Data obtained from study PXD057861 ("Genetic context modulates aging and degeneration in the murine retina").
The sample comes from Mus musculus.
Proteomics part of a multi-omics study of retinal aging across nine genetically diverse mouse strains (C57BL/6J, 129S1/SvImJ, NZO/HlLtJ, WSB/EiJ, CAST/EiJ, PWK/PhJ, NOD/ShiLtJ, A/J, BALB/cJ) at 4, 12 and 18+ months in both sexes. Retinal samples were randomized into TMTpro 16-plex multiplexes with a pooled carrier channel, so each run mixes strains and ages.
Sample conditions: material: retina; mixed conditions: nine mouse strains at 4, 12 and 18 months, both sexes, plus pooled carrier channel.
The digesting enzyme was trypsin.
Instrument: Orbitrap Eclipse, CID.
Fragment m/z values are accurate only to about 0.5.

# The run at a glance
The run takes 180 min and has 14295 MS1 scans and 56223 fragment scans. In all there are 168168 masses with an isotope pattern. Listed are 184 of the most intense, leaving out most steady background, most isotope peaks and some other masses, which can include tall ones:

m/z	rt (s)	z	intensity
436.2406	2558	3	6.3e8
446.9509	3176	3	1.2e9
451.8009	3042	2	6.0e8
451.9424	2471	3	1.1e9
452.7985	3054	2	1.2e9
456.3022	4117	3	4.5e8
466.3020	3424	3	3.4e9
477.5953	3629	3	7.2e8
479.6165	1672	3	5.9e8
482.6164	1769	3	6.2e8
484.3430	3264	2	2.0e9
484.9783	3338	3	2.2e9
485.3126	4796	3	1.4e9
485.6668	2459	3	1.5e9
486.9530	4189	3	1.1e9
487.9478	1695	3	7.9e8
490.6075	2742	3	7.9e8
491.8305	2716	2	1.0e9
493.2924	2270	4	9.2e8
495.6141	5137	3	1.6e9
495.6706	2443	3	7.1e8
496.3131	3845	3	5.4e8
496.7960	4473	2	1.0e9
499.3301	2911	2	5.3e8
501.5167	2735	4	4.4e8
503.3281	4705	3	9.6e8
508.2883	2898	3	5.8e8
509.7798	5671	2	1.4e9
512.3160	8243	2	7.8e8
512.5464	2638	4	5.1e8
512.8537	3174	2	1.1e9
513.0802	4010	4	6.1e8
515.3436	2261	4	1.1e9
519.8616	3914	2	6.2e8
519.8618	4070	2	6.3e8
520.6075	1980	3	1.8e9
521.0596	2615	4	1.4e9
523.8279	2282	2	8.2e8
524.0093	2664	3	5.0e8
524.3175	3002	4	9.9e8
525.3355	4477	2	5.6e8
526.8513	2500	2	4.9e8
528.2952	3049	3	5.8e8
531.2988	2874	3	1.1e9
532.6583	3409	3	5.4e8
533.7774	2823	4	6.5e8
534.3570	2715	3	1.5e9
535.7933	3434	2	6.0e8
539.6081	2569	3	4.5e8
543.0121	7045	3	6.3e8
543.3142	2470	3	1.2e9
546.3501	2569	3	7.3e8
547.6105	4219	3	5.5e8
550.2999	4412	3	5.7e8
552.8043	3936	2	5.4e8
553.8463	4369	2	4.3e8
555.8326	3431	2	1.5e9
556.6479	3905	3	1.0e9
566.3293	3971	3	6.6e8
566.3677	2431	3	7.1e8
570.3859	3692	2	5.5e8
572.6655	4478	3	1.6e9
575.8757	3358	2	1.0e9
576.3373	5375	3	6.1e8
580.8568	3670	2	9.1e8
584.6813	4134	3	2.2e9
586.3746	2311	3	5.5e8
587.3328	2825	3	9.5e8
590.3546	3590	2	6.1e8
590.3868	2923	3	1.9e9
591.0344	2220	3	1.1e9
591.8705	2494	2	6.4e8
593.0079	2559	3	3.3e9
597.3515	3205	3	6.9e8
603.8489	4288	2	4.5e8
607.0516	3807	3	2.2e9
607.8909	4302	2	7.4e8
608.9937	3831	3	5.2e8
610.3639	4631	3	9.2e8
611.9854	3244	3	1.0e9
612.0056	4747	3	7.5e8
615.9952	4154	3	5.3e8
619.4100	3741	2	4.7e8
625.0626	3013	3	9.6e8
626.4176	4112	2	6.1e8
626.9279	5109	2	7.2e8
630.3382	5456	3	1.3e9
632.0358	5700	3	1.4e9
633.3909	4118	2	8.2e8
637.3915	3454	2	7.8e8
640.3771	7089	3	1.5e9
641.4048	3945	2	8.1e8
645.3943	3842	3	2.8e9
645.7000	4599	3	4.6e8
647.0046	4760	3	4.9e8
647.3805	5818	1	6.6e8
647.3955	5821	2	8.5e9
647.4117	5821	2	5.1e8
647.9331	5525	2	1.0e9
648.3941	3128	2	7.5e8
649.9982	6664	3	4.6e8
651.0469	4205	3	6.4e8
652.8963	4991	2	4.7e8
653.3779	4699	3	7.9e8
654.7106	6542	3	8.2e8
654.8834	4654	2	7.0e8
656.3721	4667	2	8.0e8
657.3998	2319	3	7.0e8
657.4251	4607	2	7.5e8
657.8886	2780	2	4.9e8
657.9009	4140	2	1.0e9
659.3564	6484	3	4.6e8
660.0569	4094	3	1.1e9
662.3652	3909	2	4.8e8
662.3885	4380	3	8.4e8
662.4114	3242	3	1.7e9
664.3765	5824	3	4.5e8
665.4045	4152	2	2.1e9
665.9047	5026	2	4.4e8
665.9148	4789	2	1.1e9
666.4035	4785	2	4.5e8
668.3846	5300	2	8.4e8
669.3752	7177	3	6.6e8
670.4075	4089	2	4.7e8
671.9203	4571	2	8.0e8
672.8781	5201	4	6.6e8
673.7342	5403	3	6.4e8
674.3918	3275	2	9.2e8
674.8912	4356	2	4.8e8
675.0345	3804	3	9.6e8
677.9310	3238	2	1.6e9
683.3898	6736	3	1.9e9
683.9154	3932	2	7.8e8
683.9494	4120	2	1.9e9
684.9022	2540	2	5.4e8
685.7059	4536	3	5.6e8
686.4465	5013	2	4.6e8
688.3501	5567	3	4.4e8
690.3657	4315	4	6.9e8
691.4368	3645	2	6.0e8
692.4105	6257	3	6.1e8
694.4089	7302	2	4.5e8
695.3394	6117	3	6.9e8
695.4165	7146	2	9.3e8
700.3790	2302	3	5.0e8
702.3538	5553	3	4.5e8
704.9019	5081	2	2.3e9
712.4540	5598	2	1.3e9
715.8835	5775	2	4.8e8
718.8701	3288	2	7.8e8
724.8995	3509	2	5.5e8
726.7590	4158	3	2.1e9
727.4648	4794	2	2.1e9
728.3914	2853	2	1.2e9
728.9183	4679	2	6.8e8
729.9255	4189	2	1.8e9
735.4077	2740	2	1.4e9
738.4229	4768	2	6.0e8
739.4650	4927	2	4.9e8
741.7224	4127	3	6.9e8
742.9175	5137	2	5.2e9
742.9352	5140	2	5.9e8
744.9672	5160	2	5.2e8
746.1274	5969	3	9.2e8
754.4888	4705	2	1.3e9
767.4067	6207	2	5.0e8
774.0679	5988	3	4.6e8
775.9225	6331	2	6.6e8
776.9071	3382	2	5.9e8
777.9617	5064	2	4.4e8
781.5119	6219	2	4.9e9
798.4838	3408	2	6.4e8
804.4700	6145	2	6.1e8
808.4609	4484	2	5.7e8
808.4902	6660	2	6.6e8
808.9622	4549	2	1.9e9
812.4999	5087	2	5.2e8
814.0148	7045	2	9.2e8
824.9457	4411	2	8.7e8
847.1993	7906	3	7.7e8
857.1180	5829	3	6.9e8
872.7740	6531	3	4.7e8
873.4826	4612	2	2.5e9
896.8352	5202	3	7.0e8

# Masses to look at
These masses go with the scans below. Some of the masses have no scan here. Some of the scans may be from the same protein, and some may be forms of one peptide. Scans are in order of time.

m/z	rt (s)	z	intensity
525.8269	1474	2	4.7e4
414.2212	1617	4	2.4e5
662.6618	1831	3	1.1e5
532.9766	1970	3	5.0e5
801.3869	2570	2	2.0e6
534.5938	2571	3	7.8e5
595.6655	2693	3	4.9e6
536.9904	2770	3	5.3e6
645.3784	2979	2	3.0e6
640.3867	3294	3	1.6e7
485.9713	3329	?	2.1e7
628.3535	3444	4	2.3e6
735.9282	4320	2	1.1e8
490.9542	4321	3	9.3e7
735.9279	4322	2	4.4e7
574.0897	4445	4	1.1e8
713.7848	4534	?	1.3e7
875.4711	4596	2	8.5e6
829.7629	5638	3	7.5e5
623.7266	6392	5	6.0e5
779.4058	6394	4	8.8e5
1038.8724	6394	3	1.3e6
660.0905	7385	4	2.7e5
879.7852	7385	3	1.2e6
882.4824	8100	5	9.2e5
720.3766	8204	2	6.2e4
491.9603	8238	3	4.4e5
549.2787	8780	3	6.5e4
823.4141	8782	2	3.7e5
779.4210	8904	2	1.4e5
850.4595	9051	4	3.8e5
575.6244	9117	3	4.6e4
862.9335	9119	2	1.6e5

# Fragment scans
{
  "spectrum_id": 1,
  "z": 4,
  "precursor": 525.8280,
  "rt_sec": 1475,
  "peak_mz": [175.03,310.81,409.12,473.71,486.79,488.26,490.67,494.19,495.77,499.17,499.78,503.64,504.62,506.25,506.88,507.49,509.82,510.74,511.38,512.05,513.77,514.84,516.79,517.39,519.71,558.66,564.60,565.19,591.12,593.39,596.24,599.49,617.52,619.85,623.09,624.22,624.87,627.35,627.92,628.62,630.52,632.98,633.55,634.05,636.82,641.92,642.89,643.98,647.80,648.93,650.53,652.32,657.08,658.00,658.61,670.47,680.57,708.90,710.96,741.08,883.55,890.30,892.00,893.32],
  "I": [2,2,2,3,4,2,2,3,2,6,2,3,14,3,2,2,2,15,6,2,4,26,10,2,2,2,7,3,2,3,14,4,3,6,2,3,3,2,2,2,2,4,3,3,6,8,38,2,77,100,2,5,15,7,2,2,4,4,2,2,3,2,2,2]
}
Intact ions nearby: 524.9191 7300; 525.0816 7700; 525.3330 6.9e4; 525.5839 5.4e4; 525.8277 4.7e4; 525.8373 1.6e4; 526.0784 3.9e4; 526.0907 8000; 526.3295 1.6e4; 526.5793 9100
Fragment matches: -
Possible identities: not identified

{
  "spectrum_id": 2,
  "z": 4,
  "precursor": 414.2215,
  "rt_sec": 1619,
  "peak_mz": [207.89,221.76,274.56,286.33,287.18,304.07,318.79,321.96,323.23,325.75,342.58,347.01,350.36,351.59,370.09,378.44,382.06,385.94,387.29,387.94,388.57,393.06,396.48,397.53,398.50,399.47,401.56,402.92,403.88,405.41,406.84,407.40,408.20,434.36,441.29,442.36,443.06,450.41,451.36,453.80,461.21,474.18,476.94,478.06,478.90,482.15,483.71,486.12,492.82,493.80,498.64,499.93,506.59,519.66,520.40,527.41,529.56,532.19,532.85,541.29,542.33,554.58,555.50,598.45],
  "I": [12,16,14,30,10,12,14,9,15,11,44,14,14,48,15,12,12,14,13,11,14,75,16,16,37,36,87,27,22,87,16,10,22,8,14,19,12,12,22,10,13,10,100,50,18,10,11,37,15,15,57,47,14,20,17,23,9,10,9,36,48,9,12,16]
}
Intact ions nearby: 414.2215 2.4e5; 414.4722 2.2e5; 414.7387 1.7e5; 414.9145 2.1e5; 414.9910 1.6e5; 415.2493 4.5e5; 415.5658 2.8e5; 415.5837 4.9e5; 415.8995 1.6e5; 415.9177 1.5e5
Fragment matches: 527.41 is y4; 350.36 is y6++ +TA; 385.94 is y7++ +A; 450.41 is y8++ +E; 486.12 is y9++ +A; 542.33 is y10++ +L; 442.36 is b1 +(+304.21)-H
Possible identities:
  (+304.21)-HELAEATASQHR, fairly confident

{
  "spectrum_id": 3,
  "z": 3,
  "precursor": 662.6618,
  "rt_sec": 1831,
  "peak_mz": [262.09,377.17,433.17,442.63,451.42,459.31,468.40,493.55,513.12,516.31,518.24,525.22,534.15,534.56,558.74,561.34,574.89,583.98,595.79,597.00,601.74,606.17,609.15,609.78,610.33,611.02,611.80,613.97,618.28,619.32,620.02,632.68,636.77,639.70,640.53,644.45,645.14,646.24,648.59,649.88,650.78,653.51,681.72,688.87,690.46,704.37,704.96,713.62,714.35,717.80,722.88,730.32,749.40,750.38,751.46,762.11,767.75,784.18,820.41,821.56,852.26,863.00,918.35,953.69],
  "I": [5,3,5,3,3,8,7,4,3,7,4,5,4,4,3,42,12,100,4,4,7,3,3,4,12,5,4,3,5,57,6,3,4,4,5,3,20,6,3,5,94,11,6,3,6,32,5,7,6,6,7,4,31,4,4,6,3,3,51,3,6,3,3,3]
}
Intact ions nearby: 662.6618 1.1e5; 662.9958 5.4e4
Fragment matches: 262.09 is y2 +SR; 377.17 is y3 +D; 561.34 is y5 +PS; 749.40 is y7 +ST; 820.41 is y8 +A; 433.17 is b1 +(+304.21)-Q; 583.98 is b9++; 619.32 is b10++ +A; 645.14 is y6-NH3; 574.89 is b9-H2O++; 610.33 is b10-H2O++; 704.37 is b12-H2O++; 646.24 is y6-NH3 13C; 750.38 is y7 13C; 821.56 is y8 13C
Possible identities:
  (+304.21)-QSSGSTTNVASTPSDSR, confident

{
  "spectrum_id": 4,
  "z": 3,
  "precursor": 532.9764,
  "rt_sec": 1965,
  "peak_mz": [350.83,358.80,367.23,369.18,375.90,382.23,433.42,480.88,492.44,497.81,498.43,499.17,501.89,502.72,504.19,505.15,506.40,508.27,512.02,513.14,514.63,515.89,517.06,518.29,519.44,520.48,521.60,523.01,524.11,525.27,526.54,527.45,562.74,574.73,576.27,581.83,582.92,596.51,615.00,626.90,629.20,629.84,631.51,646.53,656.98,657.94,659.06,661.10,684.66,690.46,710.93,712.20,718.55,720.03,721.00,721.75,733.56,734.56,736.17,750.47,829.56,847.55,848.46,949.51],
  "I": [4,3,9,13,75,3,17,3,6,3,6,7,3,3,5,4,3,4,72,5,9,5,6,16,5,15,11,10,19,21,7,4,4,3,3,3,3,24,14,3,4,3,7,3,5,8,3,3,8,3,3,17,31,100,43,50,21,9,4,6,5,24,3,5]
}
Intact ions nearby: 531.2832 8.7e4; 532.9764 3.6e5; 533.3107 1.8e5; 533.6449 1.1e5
Fragment matches: 369.18 is y3 +PPR; 525.27 is y4 +R; 750.47 is y6 +PQ; 375.90 is y6++; 433.42 is b1 +(+304.21)-Q; 631.51 is b3 +VV; 718.55 is b4 +S; 847.55 is b5 +E; 615.00 is b8++ +PQR; 712.20 is b10++ +PP; 733.56 is y6-NH3; 734.56 is y6-NH3 13C; 848.46 is b5 13C
Possible identities:
  (+304.21)-QVVSEPQRPPR, confident

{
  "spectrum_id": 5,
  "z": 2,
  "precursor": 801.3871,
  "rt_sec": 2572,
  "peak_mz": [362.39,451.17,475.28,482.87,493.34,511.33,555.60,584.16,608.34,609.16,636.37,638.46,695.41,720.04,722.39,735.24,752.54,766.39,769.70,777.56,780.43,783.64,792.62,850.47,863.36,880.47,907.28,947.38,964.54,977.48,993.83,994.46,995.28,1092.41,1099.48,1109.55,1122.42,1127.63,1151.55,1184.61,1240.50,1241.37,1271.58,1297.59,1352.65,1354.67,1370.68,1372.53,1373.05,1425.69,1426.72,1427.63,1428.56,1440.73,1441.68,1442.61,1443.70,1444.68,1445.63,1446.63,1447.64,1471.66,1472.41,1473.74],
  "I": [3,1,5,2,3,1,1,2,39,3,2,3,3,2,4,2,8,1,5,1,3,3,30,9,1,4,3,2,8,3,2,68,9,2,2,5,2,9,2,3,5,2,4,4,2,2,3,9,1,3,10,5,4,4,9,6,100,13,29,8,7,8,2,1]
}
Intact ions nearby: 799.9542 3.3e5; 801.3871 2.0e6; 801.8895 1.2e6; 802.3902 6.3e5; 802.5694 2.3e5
Fragment matches: 638.46 is y6; 695.41 is y7 +G; 752.54 is y8 +G; 880.47 is y9 +Q; 994.46 is y10 +N; 1240.50 is y12 +MD; 362.39 is b1 +(+304.21)-G; 493.34 is b2 +M; 608.34 is b3 +D; 722.39 is b4 +N; 850.47 is b5 +Q; 964.54 is b7 +GG; 1127.63 is b8 +Y; 1184.61 is b9 +G; 1271.58 is b10 +S; 1370.68 is b11 +V; 977.48 is y10-NH3; 1352.65 is b11-H2O; 792.62 is prec-H2O++; 609.16 is b3 13C; 995.28 is y10 13C; 1241.37 is y12 13C
Possible identities:
  (+304.21)-GMDNQGGYGSVGR, confident

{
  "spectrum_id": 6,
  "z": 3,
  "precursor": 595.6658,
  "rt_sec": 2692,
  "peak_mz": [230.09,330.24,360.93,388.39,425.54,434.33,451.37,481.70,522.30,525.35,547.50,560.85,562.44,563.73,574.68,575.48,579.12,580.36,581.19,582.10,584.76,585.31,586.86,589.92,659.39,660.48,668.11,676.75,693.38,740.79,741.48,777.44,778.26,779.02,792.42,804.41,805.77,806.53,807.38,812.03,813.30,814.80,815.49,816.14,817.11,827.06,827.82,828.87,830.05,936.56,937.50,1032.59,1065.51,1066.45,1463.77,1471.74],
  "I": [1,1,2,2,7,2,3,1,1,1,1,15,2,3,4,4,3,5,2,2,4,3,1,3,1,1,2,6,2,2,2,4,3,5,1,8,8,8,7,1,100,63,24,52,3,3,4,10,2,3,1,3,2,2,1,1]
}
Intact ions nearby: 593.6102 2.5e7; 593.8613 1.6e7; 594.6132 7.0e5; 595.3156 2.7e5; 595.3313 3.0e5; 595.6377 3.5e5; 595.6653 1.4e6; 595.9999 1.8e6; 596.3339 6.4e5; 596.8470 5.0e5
Fragment matches: 425.54 is y4++; 676.75 is y8++; 451.37 is y8+++; 434.33 is b1 +(+304.21)-E; 562.44 is b2 +Q; 936.56 is b5 +MNE; 1065.51 is b6 +E; 805.77 is b8++ +LK(+304.21); 937.50 is b5 13C
Possible identities:
  (+304.21)-EQMNEELK(+304.21)R, fairly confident

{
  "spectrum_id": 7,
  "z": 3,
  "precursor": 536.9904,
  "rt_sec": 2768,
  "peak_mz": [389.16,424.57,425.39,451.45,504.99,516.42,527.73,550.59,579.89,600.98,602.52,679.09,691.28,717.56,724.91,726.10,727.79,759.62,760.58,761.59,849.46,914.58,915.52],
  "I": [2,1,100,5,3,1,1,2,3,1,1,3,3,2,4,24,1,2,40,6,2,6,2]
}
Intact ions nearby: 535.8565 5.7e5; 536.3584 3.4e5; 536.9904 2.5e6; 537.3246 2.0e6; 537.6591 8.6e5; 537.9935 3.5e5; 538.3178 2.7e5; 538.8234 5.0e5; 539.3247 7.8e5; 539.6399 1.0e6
Fragment matches: 451.45 is y1 +K(+304.21); 760.58 is y4 +PLV; 849.46 is b5; 425.39 is b5++; 579.89 is b8++ +PLV; 761.59 is y4 13C
Possible identities:
  (+304.21)-RSGEDPLVK(+304.21), leaning

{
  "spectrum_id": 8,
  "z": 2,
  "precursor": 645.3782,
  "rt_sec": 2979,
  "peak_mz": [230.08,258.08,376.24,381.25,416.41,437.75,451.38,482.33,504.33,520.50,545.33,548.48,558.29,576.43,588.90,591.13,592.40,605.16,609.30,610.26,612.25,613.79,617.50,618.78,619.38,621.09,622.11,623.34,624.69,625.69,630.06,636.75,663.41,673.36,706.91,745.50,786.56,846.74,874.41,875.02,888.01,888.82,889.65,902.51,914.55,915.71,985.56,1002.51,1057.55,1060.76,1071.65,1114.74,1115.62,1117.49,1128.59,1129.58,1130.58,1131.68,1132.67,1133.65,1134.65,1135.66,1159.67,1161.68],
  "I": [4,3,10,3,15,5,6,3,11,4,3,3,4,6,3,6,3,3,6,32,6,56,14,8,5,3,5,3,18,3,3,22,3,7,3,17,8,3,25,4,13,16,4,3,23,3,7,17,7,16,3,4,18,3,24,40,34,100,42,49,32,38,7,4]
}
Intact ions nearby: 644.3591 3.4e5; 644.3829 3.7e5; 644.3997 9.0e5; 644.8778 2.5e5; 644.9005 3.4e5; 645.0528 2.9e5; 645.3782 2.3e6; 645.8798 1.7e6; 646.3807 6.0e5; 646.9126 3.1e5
Fragment matches: 416.41 is y3 +QLR; 545.33 is y4 +E; 673.36 is y5 +Q; 786.56 is y6 +L; 914.55 is y7 +Q; 376.24 is b1 +(+304.21)-A; 504.33 is b2 +Q; 617.50 is b3 +L; 745.50 is b4 +Q; 874.41 is b5 +E; 1002.51 is b6 +Q; 1115.62 is b7 +L; 985.56 is b6-NH3; 636.75 is prec-H2O++; 915.71 is y7 13C
Possible identities:
  (+304.21)-AQLQEQLR, confident

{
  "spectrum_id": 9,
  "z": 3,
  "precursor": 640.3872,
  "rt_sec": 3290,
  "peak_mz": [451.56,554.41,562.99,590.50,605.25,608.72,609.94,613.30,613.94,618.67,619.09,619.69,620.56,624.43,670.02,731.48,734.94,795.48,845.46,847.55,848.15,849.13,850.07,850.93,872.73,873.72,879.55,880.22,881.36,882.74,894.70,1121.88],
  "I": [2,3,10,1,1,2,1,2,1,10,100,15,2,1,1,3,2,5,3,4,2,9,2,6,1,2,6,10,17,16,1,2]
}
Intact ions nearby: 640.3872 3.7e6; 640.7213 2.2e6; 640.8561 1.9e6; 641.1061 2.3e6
Fragment matches: 451.56 is y1 +K(+304.21); 562.99 is y4++ +QLK(+304.21); 795.48 is b4
Possible identities:
  (+304.21)-M(+15.99)EVDQLK(+304.21)K(+304.21), fairly confident

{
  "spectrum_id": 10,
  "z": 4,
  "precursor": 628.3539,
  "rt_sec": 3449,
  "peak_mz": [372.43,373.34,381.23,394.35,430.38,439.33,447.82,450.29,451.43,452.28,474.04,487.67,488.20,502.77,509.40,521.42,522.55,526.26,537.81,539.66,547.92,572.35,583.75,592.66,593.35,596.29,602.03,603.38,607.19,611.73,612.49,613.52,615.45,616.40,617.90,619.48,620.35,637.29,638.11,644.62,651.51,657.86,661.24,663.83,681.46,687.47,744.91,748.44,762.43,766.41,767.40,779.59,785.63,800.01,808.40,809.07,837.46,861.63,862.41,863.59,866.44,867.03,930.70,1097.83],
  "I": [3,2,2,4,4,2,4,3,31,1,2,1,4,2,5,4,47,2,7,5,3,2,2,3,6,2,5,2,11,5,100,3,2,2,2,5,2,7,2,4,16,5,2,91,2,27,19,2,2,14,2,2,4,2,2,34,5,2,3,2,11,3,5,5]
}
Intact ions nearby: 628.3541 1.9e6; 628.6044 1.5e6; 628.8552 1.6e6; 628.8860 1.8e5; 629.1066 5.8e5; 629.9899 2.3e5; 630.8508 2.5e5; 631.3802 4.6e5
Fragment matches: 451.43 is y1 +K(+304.21); 522.55 is y2 +A; 651.51 is y3 +E; 779.59 is y4 +Q; 644.62 is y9++; 612.49 is b5++; 744.91 is b8++ +PPA; 809.07 is b9++ +Q; 930.70 is b11++ +DQ; 866.44 is b10++ or b2; 452.28 is y1 13C
Possible identities:
  (+304.21)-K(+304.21)EDLEPPAQDQEAK(+304.21), confident

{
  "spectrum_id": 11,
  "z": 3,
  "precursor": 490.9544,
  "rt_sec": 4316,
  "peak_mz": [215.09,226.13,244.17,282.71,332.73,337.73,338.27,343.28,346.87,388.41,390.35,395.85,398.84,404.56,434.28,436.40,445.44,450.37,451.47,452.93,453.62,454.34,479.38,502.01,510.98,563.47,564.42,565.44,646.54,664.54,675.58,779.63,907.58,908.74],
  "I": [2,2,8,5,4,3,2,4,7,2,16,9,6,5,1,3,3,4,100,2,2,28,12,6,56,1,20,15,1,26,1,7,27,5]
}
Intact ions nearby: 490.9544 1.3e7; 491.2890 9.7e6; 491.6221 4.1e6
Fragment matches: 451.47 is y1 +K(+304.21); 564.42 is y2 +L; 346.87 is y3++ +Q; 404.56 is y4++ +D; 436.40 is b1 +(+304.21)-M; 664.54 is b3 +EV; 779.63 is b4 +D; 390.35 is b4++; 907.58 is b5 +Q; 510.98 is b6++ +L; 502.01 is b6-H2O++; 908.74 is b5 13C
Possible identities:
  (+304.21)-MEVDQLK(+304.21), confident

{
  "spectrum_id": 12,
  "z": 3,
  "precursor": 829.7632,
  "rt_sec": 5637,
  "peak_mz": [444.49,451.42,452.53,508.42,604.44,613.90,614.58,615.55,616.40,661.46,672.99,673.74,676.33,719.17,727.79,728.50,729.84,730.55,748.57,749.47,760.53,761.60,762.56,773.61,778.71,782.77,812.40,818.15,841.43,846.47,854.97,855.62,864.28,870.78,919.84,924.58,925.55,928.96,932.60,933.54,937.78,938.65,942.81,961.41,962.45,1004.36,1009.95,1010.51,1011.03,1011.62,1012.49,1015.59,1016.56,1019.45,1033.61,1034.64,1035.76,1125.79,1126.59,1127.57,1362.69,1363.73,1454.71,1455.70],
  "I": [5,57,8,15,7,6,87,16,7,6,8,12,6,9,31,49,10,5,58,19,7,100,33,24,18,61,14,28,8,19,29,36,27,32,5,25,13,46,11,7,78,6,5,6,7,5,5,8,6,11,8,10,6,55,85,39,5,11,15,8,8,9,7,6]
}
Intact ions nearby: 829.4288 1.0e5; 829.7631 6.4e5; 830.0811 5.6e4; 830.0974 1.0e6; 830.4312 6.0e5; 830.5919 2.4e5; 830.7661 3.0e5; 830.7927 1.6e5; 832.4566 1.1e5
Fragment matches: 451.42 is y1 +K(+304.21); 614.58 is y2 +Y; 761.60 is y3 +F; 924.58 is y4 +Y; 1011.62 is y5 +S; 1125.79 is y6 +N; 1454.71 is y9 +PTM; 727.79 is y9++; 778.71 is y10++ +T; 870.78 is y12++ +PS; 942.81 is y14++ +GS; 604.44 is b3 +(+304.21)-GLE; 661.46 is b4 +G; 748.57 is b5 +S; 932.60 is b7 +PS; 1033.61 is b8 +T; 1362.69 is b11 +PTM; 782.77 is b13++ +NS; 864.28 is b14++ +Y; 937.78 is b15++ +F; 1019.45 is b16++ +Y; 719.17 is y9-H2O++; 1015.59 is b8-H2O; 508.42 is b8-H2O++; 672.99 is b11-H2O++; 773.61 is b13-H2O++; 854.97 is b14-H2O++; 452.53 is y1 13C; 615.55 is y2 13C; 749.47 is b5 13C; 762.56 is y3 13C; 925.55 is y4 13C; 1012.49 is y5 13C; 1016.56 is b8-H2O 13C; 1034.64 is b8 13C; 1455.70 is y9 13C
Possible identities:
  (+304.21)-GLEGSPSTPTMNSYFYK(+304.21), confident

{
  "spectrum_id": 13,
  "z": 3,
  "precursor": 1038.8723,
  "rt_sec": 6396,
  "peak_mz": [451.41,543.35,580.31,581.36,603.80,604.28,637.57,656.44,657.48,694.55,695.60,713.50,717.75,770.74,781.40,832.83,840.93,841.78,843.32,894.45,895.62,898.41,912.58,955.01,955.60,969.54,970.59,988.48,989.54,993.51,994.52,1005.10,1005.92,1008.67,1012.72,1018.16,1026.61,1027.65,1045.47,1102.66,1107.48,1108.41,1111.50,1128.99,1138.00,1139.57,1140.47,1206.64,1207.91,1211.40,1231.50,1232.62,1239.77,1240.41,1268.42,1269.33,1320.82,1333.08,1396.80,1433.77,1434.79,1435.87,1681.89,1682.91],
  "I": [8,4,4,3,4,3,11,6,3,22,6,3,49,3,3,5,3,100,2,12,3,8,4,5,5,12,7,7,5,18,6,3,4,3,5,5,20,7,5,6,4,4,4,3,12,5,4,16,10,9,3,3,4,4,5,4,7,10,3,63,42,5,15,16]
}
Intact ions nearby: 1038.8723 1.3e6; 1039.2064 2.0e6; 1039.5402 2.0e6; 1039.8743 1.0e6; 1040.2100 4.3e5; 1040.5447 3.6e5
Fragment matches: 451.41 is y1 +K(+304.21); 580.31 is y2 +E; 637.57 is y3 +G; 694.55 is y4 +G; 912.58 is y6 +AF; 969.54 is y7 +G; 1026.61 is y8 +G; 1139.57 is y9 +I; 1396.80 is y12 +GAE; 1681.89 is y15 +PTS; 841.78 is y15++; 898.41 is y16++ +I; 955.01 is y17++ +N; 781.40 is b5; 894.45 is b6 +I; 993.51 is b7 +V; 1107.48 is b8 +N; 1206.64 is b9 +V; 1320.82 is b10 +N; 1433.77 is b11 +I; 717.75 is b11++; 988.48 is b17++; 1138.00 is b21++; 1211.40 is b22++ +F; 1239.77 is b23++ +G; 1333.08 is b25++ +GE; 1008.67 is y8-H2O; 695.60 is y4 13C; 970.59 is y7 13C; 994.52 is b7 13C; 1027.65 is y8 13C; 1140.47 is y9 13C; 1434.79 is b11 13C; 1682.91 is y15 13C
Possible identities:
  (+304.21)-GSDC(+57.02)GIVNVNIPTSGAEIGGAFGGEK(+304.21), confident

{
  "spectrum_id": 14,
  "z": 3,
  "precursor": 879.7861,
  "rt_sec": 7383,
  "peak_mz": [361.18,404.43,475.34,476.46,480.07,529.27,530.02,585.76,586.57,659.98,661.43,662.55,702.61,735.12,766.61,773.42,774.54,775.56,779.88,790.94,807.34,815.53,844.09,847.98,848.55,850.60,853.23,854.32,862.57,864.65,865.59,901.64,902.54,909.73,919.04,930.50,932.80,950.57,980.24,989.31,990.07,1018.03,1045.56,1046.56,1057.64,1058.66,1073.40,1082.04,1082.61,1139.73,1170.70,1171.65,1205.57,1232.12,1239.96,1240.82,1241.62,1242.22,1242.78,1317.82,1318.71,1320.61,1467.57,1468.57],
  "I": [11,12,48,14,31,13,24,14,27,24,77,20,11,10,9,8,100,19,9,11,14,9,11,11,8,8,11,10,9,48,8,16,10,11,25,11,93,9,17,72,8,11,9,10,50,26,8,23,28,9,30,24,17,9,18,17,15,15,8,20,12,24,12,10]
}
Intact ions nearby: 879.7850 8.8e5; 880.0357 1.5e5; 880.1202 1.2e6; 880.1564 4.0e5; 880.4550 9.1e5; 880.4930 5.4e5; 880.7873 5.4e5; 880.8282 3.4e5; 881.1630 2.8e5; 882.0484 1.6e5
Fragment matches: 361.18 is y3 +GER; 475.34 is y4 +N; 661.43 is y5 +W; 774.54 is y6 +L; 930.50 is y8 +GV; 1045.56 is y9 +D; 1205.57 is y10 +C(+57.02); 1320.61 is y11 +D; 1467.57 is y12 +F; 790.94 is y13++ +L; 404.43 is b1 +(+304.21)-V; 702.61 is b4 +LGQ; 773.42 is b5 +A; 901.64 is b6 +Q; 480.07 is b7++ +G; 1057.64 is b8 +V; 1170.70 is b9 +L; 1317.82 is b10 +F; 989.31 is b16++; 1082.04 is b17++ +W; 1232.12 is b20++ +NGE; 980.24 is b16-H2O++; 932.80 is b15++ or y16++; 476.46 is y4 13C; 662.55 is y5 13C; 775.56 is y6 13C; 902.54 is b6 13C; 1058.66 is b8 13C; 1171.65 is b9 13C; 1318.71 is b10 13C; 1468.57 is y12 13C
Possible identities:
  (+304.21)-VLGQAQGVLFDC(+57.02)DGVLWNGER, confident

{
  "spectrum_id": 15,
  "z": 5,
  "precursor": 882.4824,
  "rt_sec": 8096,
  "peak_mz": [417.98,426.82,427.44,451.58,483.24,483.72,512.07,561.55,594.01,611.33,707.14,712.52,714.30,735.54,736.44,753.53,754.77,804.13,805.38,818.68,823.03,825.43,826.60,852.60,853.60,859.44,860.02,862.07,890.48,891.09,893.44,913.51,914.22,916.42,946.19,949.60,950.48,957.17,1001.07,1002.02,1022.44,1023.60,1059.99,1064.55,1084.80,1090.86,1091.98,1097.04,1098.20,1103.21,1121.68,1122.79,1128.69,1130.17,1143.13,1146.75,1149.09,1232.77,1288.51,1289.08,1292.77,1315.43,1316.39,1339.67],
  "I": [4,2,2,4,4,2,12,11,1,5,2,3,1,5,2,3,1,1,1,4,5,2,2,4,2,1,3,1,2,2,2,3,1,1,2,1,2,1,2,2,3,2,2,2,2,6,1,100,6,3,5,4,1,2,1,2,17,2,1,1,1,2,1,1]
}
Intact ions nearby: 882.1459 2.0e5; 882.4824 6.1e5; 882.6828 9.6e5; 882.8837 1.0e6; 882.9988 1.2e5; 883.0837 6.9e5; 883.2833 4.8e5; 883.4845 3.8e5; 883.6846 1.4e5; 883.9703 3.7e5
Fragment matches: 451.58 is y1 +K(+304.21); 611.33 is y2 +C(+57.02); 712.52 is y3 +T; 825.43 is y4 +L; 1084.80 is y6 +MQ; 913.51 is y13++; 1064.55 is y23+++; 1097.04 is y24+++ +P; 1149.09 is y26+++ +GV; 753.53 is b4; 852.60 is b5 +V; 512.07 is b7++ +LG; 1121.68 is b8 +V; 561.55 is b8++; 735.54 is b4-H2O; 736.44 is b4-H2O 13C; 826.60 is y4 13C; 853.60 is b5 13C; 1122.79 is b8 13C
Possible identities:
  (+304.21)-AYLTVLGVPEK(+304.21)PQISGFSSPVMEGDLMQLTC(+57.02)K(+304.21), confident

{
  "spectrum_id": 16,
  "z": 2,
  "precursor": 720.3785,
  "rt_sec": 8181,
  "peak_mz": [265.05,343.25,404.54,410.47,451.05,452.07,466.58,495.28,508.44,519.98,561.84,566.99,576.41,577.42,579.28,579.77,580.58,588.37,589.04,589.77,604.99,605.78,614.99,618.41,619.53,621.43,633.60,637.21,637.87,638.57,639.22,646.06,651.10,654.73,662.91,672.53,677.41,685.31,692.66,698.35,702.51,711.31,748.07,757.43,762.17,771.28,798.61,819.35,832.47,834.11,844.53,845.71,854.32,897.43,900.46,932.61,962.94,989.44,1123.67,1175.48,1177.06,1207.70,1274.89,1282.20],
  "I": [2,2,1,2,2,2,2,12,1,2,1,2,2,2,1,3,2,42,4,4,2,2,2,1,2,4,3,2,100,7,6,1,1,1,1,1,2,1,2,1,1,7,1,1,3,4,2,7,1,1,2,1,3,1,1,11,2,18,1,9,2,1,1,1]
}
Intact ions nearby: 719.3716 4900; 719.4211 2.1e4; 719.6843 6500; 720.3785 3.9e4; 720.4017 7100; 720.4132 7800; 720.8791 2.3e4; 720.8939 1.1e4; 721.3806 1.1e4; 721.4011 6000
Fragment matches: 265.05 is y2 +VF; 819.35 is b6; 932.61 is b7 +L; 989.44 is b8 +G; 1175.48 is b9 +W; 495.28 is y9-H2O++ or b8++; 711.31 is prec-H2O++
Possible identities:
  (+304.21)-GADEAALGWVF, confident

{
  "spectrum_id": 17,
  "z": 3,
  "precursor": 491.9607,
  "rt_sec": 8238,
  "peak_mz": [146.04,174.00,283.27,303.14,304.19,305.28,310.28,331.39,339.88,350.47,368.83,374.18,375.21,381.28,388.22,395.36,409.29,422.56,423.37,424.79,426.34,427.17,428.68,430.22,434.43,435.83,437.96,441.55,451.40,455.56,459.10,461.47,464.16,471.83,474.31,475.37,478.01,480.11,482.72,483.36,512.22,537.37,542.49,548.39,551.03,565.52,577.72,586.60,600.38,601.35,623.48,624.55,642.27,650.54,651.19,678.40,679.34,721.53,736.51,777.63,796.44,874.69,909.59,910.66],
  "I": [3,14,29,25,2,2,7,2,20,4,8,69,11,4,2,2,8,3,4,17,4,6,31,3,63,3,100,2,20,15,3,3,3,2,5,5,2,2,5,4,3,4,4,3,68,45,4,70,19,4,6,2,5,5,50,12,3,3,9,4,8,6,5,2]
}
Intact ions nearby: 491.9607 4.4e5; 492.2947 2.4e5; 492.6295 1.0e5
Fragment matches: 451.40 is y1 +K(+304.21); 565.52 is y2 +N; 283.27 is y2++; 678.40 is y3 +I; 339.88 is y3++; 777.63 is y4 +V; 874.69 is y5 +P; 437.96 is y5++; 551.03 is y7++ +LI; 586.60 is y8++ +A; 651.19 is y9++ +E; 174.00 is b1 +(+42.01)-M; 303.14 is b2 +E; 374.18 is b3 +A; 600.38 is b5 +LI; 796.44 is b7 +PV; 909.59 is b8 +I; 455.56 is b8++; 548.39 is y2-NH3; 375.21 is b3 13C; 601.35 is b5 13C; 910.66 is b8 13C
Possible identities:
  (+42.01)-MEALIPVINK(+304.21), confident

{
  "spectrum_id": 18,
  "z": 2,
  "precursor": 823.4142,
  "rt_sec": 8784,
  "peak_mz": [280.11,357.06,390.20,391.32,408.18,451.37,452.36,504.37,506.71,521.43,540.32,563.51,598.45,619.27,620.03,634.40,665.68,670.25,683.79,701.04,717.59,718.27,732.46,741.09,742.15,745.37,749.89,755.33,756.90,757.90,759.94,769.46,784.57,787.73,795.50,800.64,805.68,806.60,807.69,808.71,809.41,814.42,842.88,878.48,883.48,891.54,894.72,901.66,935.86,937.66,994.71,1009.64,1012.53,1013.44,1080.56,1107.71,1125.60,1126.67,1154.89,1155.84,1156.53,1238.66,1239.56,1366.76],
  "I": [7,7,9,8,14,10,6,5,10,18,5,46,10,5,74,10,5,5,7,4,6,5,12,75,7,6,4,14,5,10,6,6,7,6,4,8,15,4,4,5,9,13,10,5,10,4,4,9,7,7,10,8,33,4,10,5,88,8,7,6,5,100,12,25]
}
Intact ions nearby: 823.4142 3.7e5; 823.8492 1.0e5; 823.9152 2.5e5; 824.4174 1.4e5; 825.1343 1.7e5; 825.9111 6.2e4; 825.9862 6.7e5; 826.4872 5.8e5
Fragment matches: 280.11 is y2 +NF; 408.18 is y3 +Q; 521.43 is y4 +I; 634.40 is y5 +I; 891.54 is y7 +QE; 452.36 is b1 +(+304.21)-F; 755.33 is b4 +GDM; 883.48 is b5 +Q; 1012.53 is b6 +E; 1125.60 is b7 +I; 1238.66 is b8 +I; 1366.76 is b9 +Q; 390.20 is y3-H2O; 504.37 is y4-NH3; 745.37 is y6-H2O; 1107.71 is b7-H2O; 814.42 is prec-H2O++; 1013.44 is b6 13C; 1126.67 is b7 13C; 1239.56 is b8 13C
Possible identities:
  (+304.21)-FGDMQEIIQNF, confident

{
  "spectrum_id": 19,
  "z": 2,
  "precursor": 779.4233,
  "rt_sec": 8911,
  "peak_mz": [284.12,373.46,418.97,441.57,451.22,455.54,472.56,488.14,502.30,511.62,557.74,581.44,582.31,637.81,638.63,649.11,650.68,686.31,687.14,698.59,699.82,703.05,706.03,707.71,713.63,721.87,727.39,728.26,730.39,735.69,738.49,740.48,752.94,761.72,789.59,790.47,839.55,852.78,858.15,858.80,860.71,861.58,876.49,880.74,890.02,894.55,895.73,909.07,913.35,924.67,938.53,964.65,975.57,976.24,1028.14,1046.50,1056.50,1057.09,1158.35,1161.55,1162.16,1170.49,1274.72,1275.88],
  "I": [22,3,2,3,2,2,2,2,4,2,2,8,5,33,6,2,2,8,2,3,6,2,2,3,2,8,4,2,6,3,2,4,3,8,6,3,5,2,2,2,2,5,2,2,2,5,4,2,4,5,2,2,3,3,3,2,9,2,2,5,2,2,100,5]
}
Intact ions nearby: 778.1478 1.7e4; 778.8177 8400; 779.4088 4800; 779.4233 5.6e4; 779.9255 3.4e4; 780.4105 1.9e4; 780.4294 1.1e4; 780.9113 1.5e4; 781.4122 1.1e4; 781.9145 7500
Fragment matches: 284.12 is y3 +PAP; 789.59 is b4; 975.57 is b5 +W; 1046.50 is b6 +A; 1161.55 is b7 +D; 1274.72 is b8 +I; 790.47 is b4 13C; 1275.88 is b8 13C
Possible identities:
  (+304.21)-AWNIWADIPAP, confident

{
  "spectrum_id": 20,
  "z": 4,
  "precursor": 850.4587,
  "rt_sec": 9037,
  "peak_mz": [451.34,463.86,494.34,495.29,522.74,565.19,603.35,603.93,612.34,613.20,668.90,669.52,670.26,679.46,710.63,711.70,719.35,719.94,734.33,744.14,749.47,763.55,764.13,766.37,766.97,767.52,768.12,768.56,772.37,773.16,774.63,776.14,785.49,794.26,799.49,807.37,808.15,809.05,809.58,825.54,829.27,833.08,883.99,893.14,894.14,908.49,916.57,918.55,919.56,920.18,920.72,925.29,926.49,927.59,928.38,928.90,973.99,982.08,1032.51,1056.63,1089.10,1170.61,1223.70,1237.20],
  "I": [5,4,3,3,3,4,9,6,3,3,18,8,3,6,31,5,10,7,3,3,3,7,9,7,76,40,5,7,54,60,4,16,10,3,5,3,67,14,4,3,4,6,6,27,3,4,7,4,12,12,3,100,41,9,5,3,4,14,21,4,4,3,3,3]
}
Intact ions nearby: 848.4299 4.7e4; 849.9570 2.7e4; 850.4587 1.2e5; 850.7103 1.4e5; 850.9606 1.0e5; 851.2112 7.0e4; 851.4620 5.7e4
Fragment matches: 451.34 is y1 +K(+304.21); 679.46 is y3 +NN; 1056.63 is y6 +DVY; 772.37 is y10++; 808.15 is y11++ +A; 925.29 is y13++ +FS; 1032.51 is y15++ +TI; 1237.20 is y19++; 1223.70 is b9; 668.90 is b10++ +I; 719.35 is b11++ +T; 776.14 is b12++ +I; 893.14 is b14++ +FS; 603.35 is b3-H2O; 908.49 is b6-H2O; 766.97 is b12-H2O++; 919.56 is b15-H2O++
Possible identities:
  (+304.21)-SQTTGFPSLITIFSAPNYLDVYNNK(+304.21), fairly confident

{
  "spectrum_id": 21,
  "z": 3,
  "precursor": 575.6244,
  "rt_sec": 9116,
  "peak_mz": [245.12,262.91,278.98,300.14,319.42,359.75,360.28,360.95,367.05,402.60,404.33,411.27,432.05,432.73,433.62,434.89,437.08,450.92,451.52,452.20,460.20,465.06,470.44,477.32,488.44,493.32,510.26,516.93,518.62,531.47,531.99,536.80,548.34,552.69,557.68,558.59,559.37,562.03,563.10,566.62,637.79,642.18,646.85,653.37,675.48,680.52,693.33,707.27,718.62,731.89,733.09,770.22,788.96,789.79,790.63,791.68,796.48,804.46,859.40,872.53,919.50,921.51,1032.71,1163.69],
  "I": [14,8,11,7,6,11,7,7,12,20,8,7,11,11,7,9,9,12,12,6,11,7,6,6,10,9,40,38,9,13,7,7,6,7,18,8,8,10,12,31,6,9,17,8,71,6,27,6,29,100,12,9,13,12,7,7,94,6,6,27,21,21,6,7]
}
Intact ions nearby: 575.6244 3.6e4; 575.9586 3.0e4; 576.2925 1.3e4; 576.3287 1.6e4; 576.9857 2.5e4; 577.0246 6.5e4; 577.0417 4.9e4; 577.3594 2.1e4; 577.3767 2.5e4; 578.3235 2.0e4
Fragment matches: 262.91 is y2 +ED; 562.03 is y5 +EGL; 693.33 is y6 +M; 921.51 is y8 +DL; 404.33 is b1 +(+304.21)-V; 804.46 is b5; 919.50 is b6 +D; 460.20 is b6++; 1032.71 is b7 +L; 516.93 is b7++; 1163.69 is b8 +M; 646.85 is b9++ +E; 675.48 is b10++ +G; 731.89 is b11++ +L; 796.48 is b12++ +E; 245.12 is y2-H2O; 451.52 is b6-H2O++; 637.79 is b9-H2O++
Possible identities:
  (+304.21)-VESIADLMEGLED, confident

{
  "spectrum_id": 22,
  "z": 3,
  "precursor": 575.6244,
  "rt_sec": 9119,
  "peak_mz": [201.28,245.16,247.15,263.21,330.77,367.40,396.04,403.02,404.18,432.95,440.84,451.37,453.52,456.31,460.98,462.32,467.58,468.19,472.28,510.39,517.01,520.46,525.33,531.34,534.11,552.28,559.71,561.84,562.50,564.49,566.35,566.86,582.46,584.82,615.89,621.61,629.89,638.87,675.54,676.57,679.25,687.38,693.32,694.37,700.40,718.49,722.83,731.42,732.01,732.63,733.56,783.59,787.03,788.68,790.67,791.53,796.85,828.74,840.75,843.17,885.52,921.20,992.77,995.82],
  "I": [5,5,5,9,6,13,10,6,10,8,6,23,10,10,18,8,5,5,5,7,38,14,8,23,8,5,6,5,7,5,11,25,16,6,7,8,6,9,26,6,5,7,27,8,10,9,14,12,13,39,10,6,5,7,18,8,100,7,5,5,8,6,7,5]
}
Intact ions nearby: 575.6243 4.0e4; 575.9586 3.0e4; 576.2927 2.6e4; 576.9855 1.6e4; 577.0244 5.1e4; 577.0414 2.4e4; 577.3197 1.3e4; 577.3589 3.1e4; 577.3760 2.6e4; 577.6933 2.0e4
The same precursor as scan 21 and at about the same time. Recurring here: that scan's b1, b7++, b10++, b11++, b12++, y2, y5 and y6.
Fragment matches: 263.21 is y2 +ED; 562.50 is y5 +EGL; 693.32 is y6 +M; 404.18 is b1 +(+304.21)-V; 367.40 is b4++ +ESI; 517.01 is b7++ +ADL; 582.46 is b8++ +M; 675.54 is b10++ +EG; 732.01 is b11++ +L; 796.85 is b12++ +E; 245.16 is y2-H2O; 451.37 is b6-H2O++; 694.37 is y6 13C
Possible identities:
  (+304.21)-VESIADLMEGLED, fairly confident

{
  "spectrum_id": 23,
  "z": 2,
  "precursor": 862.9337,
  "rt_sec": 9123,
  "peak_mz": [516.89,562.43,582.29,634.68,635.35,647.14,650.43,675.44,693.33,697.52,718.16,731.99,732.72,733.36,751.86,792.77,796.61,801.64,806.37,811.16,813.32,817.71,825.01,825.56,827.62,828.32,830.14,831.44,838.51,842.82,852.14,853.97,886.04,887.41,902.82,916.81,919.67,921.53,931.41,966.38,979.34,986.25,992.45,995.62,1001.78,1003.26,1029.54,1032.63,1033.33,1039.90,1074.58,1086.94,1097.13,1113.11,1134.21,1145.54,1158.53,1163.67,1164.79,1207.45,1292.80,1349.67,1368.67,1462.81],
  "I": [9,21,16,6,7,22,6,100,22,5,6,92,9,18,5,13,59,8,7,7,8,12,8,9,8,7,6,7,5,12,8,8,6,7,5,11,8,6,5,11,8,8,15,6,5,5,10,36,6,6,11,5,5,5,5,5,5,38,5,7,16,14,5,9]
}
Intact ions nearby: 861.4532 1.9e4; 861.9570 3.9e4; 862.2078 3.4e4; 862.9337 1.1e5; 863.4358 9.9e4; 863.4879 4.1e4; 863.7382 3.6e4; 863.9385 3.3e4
The same neutral mass as scan 21, at another charge and at about the same time. The peaks in common include scan 21's b6, b7, b8, y5, y6 and y8.
Fragment matches: 562.43 is y5; 693.33 is y6 +M; 806.37 is y7 +L; 921.53 is y8 +D; 992.45 is y9 +A; 733.36 is b4; 919.67 is b6 +AD; 1032.63 is b7 +L; 1163.67 is b8 +M; 1292.80 is b9 +E; 1349.67 is b10 +G; 1462.81 is b11 +L; 853.97 is prec-H2O++; 1164.79 is b8 13C
Possible identities:
  (+304.21)-VESIADLMEGLED, confident

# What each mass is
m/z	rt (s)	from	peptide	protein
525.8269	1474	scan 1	unknown	-
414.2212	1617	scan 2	(+304.21)-HELAEATASQHR	Numa1
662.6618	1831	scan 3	(+304.21)-QSSGSTTNVASTPSDSR	a variant or close relative of Clasp1
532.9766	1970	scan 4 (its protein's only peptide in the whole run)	(+304.21)-QVVSEPQRPPR	Tmem237 (rests on one peptide)
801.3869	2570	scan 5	(+304.21)-GMDNQGGYGSVGR	Hnrnph3
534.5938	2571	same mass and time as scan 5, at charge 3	(+304.21)-GMDNQGGYGSVGR	Hnrnph3
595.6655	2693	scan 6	(+304.21)-EQMNEELK(+304.21)R	Kcnb1
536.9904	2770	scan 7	(+304.21)-RSGEDPLVK(+304.21) (uncertain)	Gngt1 (or a close relative), if the peptide is right
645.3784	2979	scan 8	(+304.21)-AQLQEQLR	Numa1
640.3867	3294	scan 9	(+304.21)-M(+15.99)EVDQLK(+304.21)K(+304.21)	Gngt1
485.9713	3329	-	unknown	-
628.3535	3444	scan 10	(+304.21)-K(+304.21)EDLEPPAQDQEAK(+304.21)	Sncg
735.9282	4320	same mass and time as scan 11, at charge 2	(+304.21)-MEVDQLK(+304.21)	Gngt1
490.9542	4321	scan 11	(+304.21)-MEVDQLK(+304.21)	Gngt1
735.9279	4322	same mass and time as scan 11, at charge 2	(+304.21)-MEVDQLK(+304.21)	Gngt1
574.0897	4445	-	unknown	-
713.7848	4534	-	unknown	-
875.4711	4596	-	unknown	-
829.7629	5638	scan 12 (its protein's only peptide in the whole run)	(+304.21)-GLEGSPSTPTMNSYFYK(+304.21)	Vac14 (rests on one peptide)
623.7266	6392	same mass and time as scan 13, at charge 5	(+304.21)-GSDC(+57.02)GIVNVNIPTSGAEIGGAFGGEK(+304.21)	Aldh7a1
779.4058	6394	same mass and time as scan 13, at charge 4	(+304.21)-GSDC(+57.02)GIVNVNIPTSGAEIGGAFGGEK(+304.21)	Aldh7a1
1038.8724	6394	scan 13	(+304.21)-GSDC(+57.02)GIVNVNIPTSGAEIGGAFGGEK(+304.21)	Aldh7a1
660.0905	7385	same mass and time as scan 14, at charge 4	(+304.21)-VLGQAQGVLFDC(+57.02)DGVLWNGER	Pdxp
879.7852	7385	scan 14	(+304.21)-VLGQAQGVLFDC(+57.02)DGVLWNGER	Pdxp
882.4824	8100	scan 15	(+304.21)-AYLTVLGVPEK(+304.21)PQISGFSSPVMEGDLMQLTC(+57.02)K(+304.21)	Cadm2
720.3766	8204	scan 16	(+304.21)-GADEAALGWVF	QNG1
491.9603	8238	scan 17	(+42.01)-MEALIPVINK(+304.21)	Dnm1l
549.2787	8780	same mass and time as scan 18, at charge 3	(+304.21)-FGDMQEIIQNF	Ndrg2
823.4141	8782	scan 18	(+304.21)-FGDMQEIIQNF	Ndrg2
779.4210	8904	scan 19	(+304.21)-AWNIWADIPAP	Aldh7a1
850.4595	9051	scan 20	(+304.21)-SQTTGFPSLITIFSAPNYLDVYNNK(+304.21)	Ppp3ca (or a close relative)
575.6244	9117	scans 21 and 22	(+304.21)-VESIADLMEGLED	Pdxp
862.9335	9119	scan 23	(+304.21)-VESIADLMEGLED	Pdxp

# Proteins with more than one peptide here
- Scans 2 and 8: 2 peptides of Nuclear mitotic apparatus protein 1 (Numa1, E9Q7G0). These scans cover residues 692-699 and 781-792 of its 2094 residues.
- Scans 9 and 11: 2 peptides of Guanine nucleotide-binding protein G(T) subunit gamma-T1 (Gngt1, Q61012). These scans cover residues 17-24 of its 74 residues. Scan 7 may belong here too.
- Scans 13 and 19: 2 peptides of Alpha-aminoadipic semialdehyde dehydrogenase (Aldh7a1, Q9DBF1). These scans cover residues 98-108 and 475-500 of its 539 residues.
- Scans 14, 21, 22 and 23: 2 peptides of Chronophin (Pdxp, P60487). These scans cover residues 15-35 and 280-292 of its 292 residues.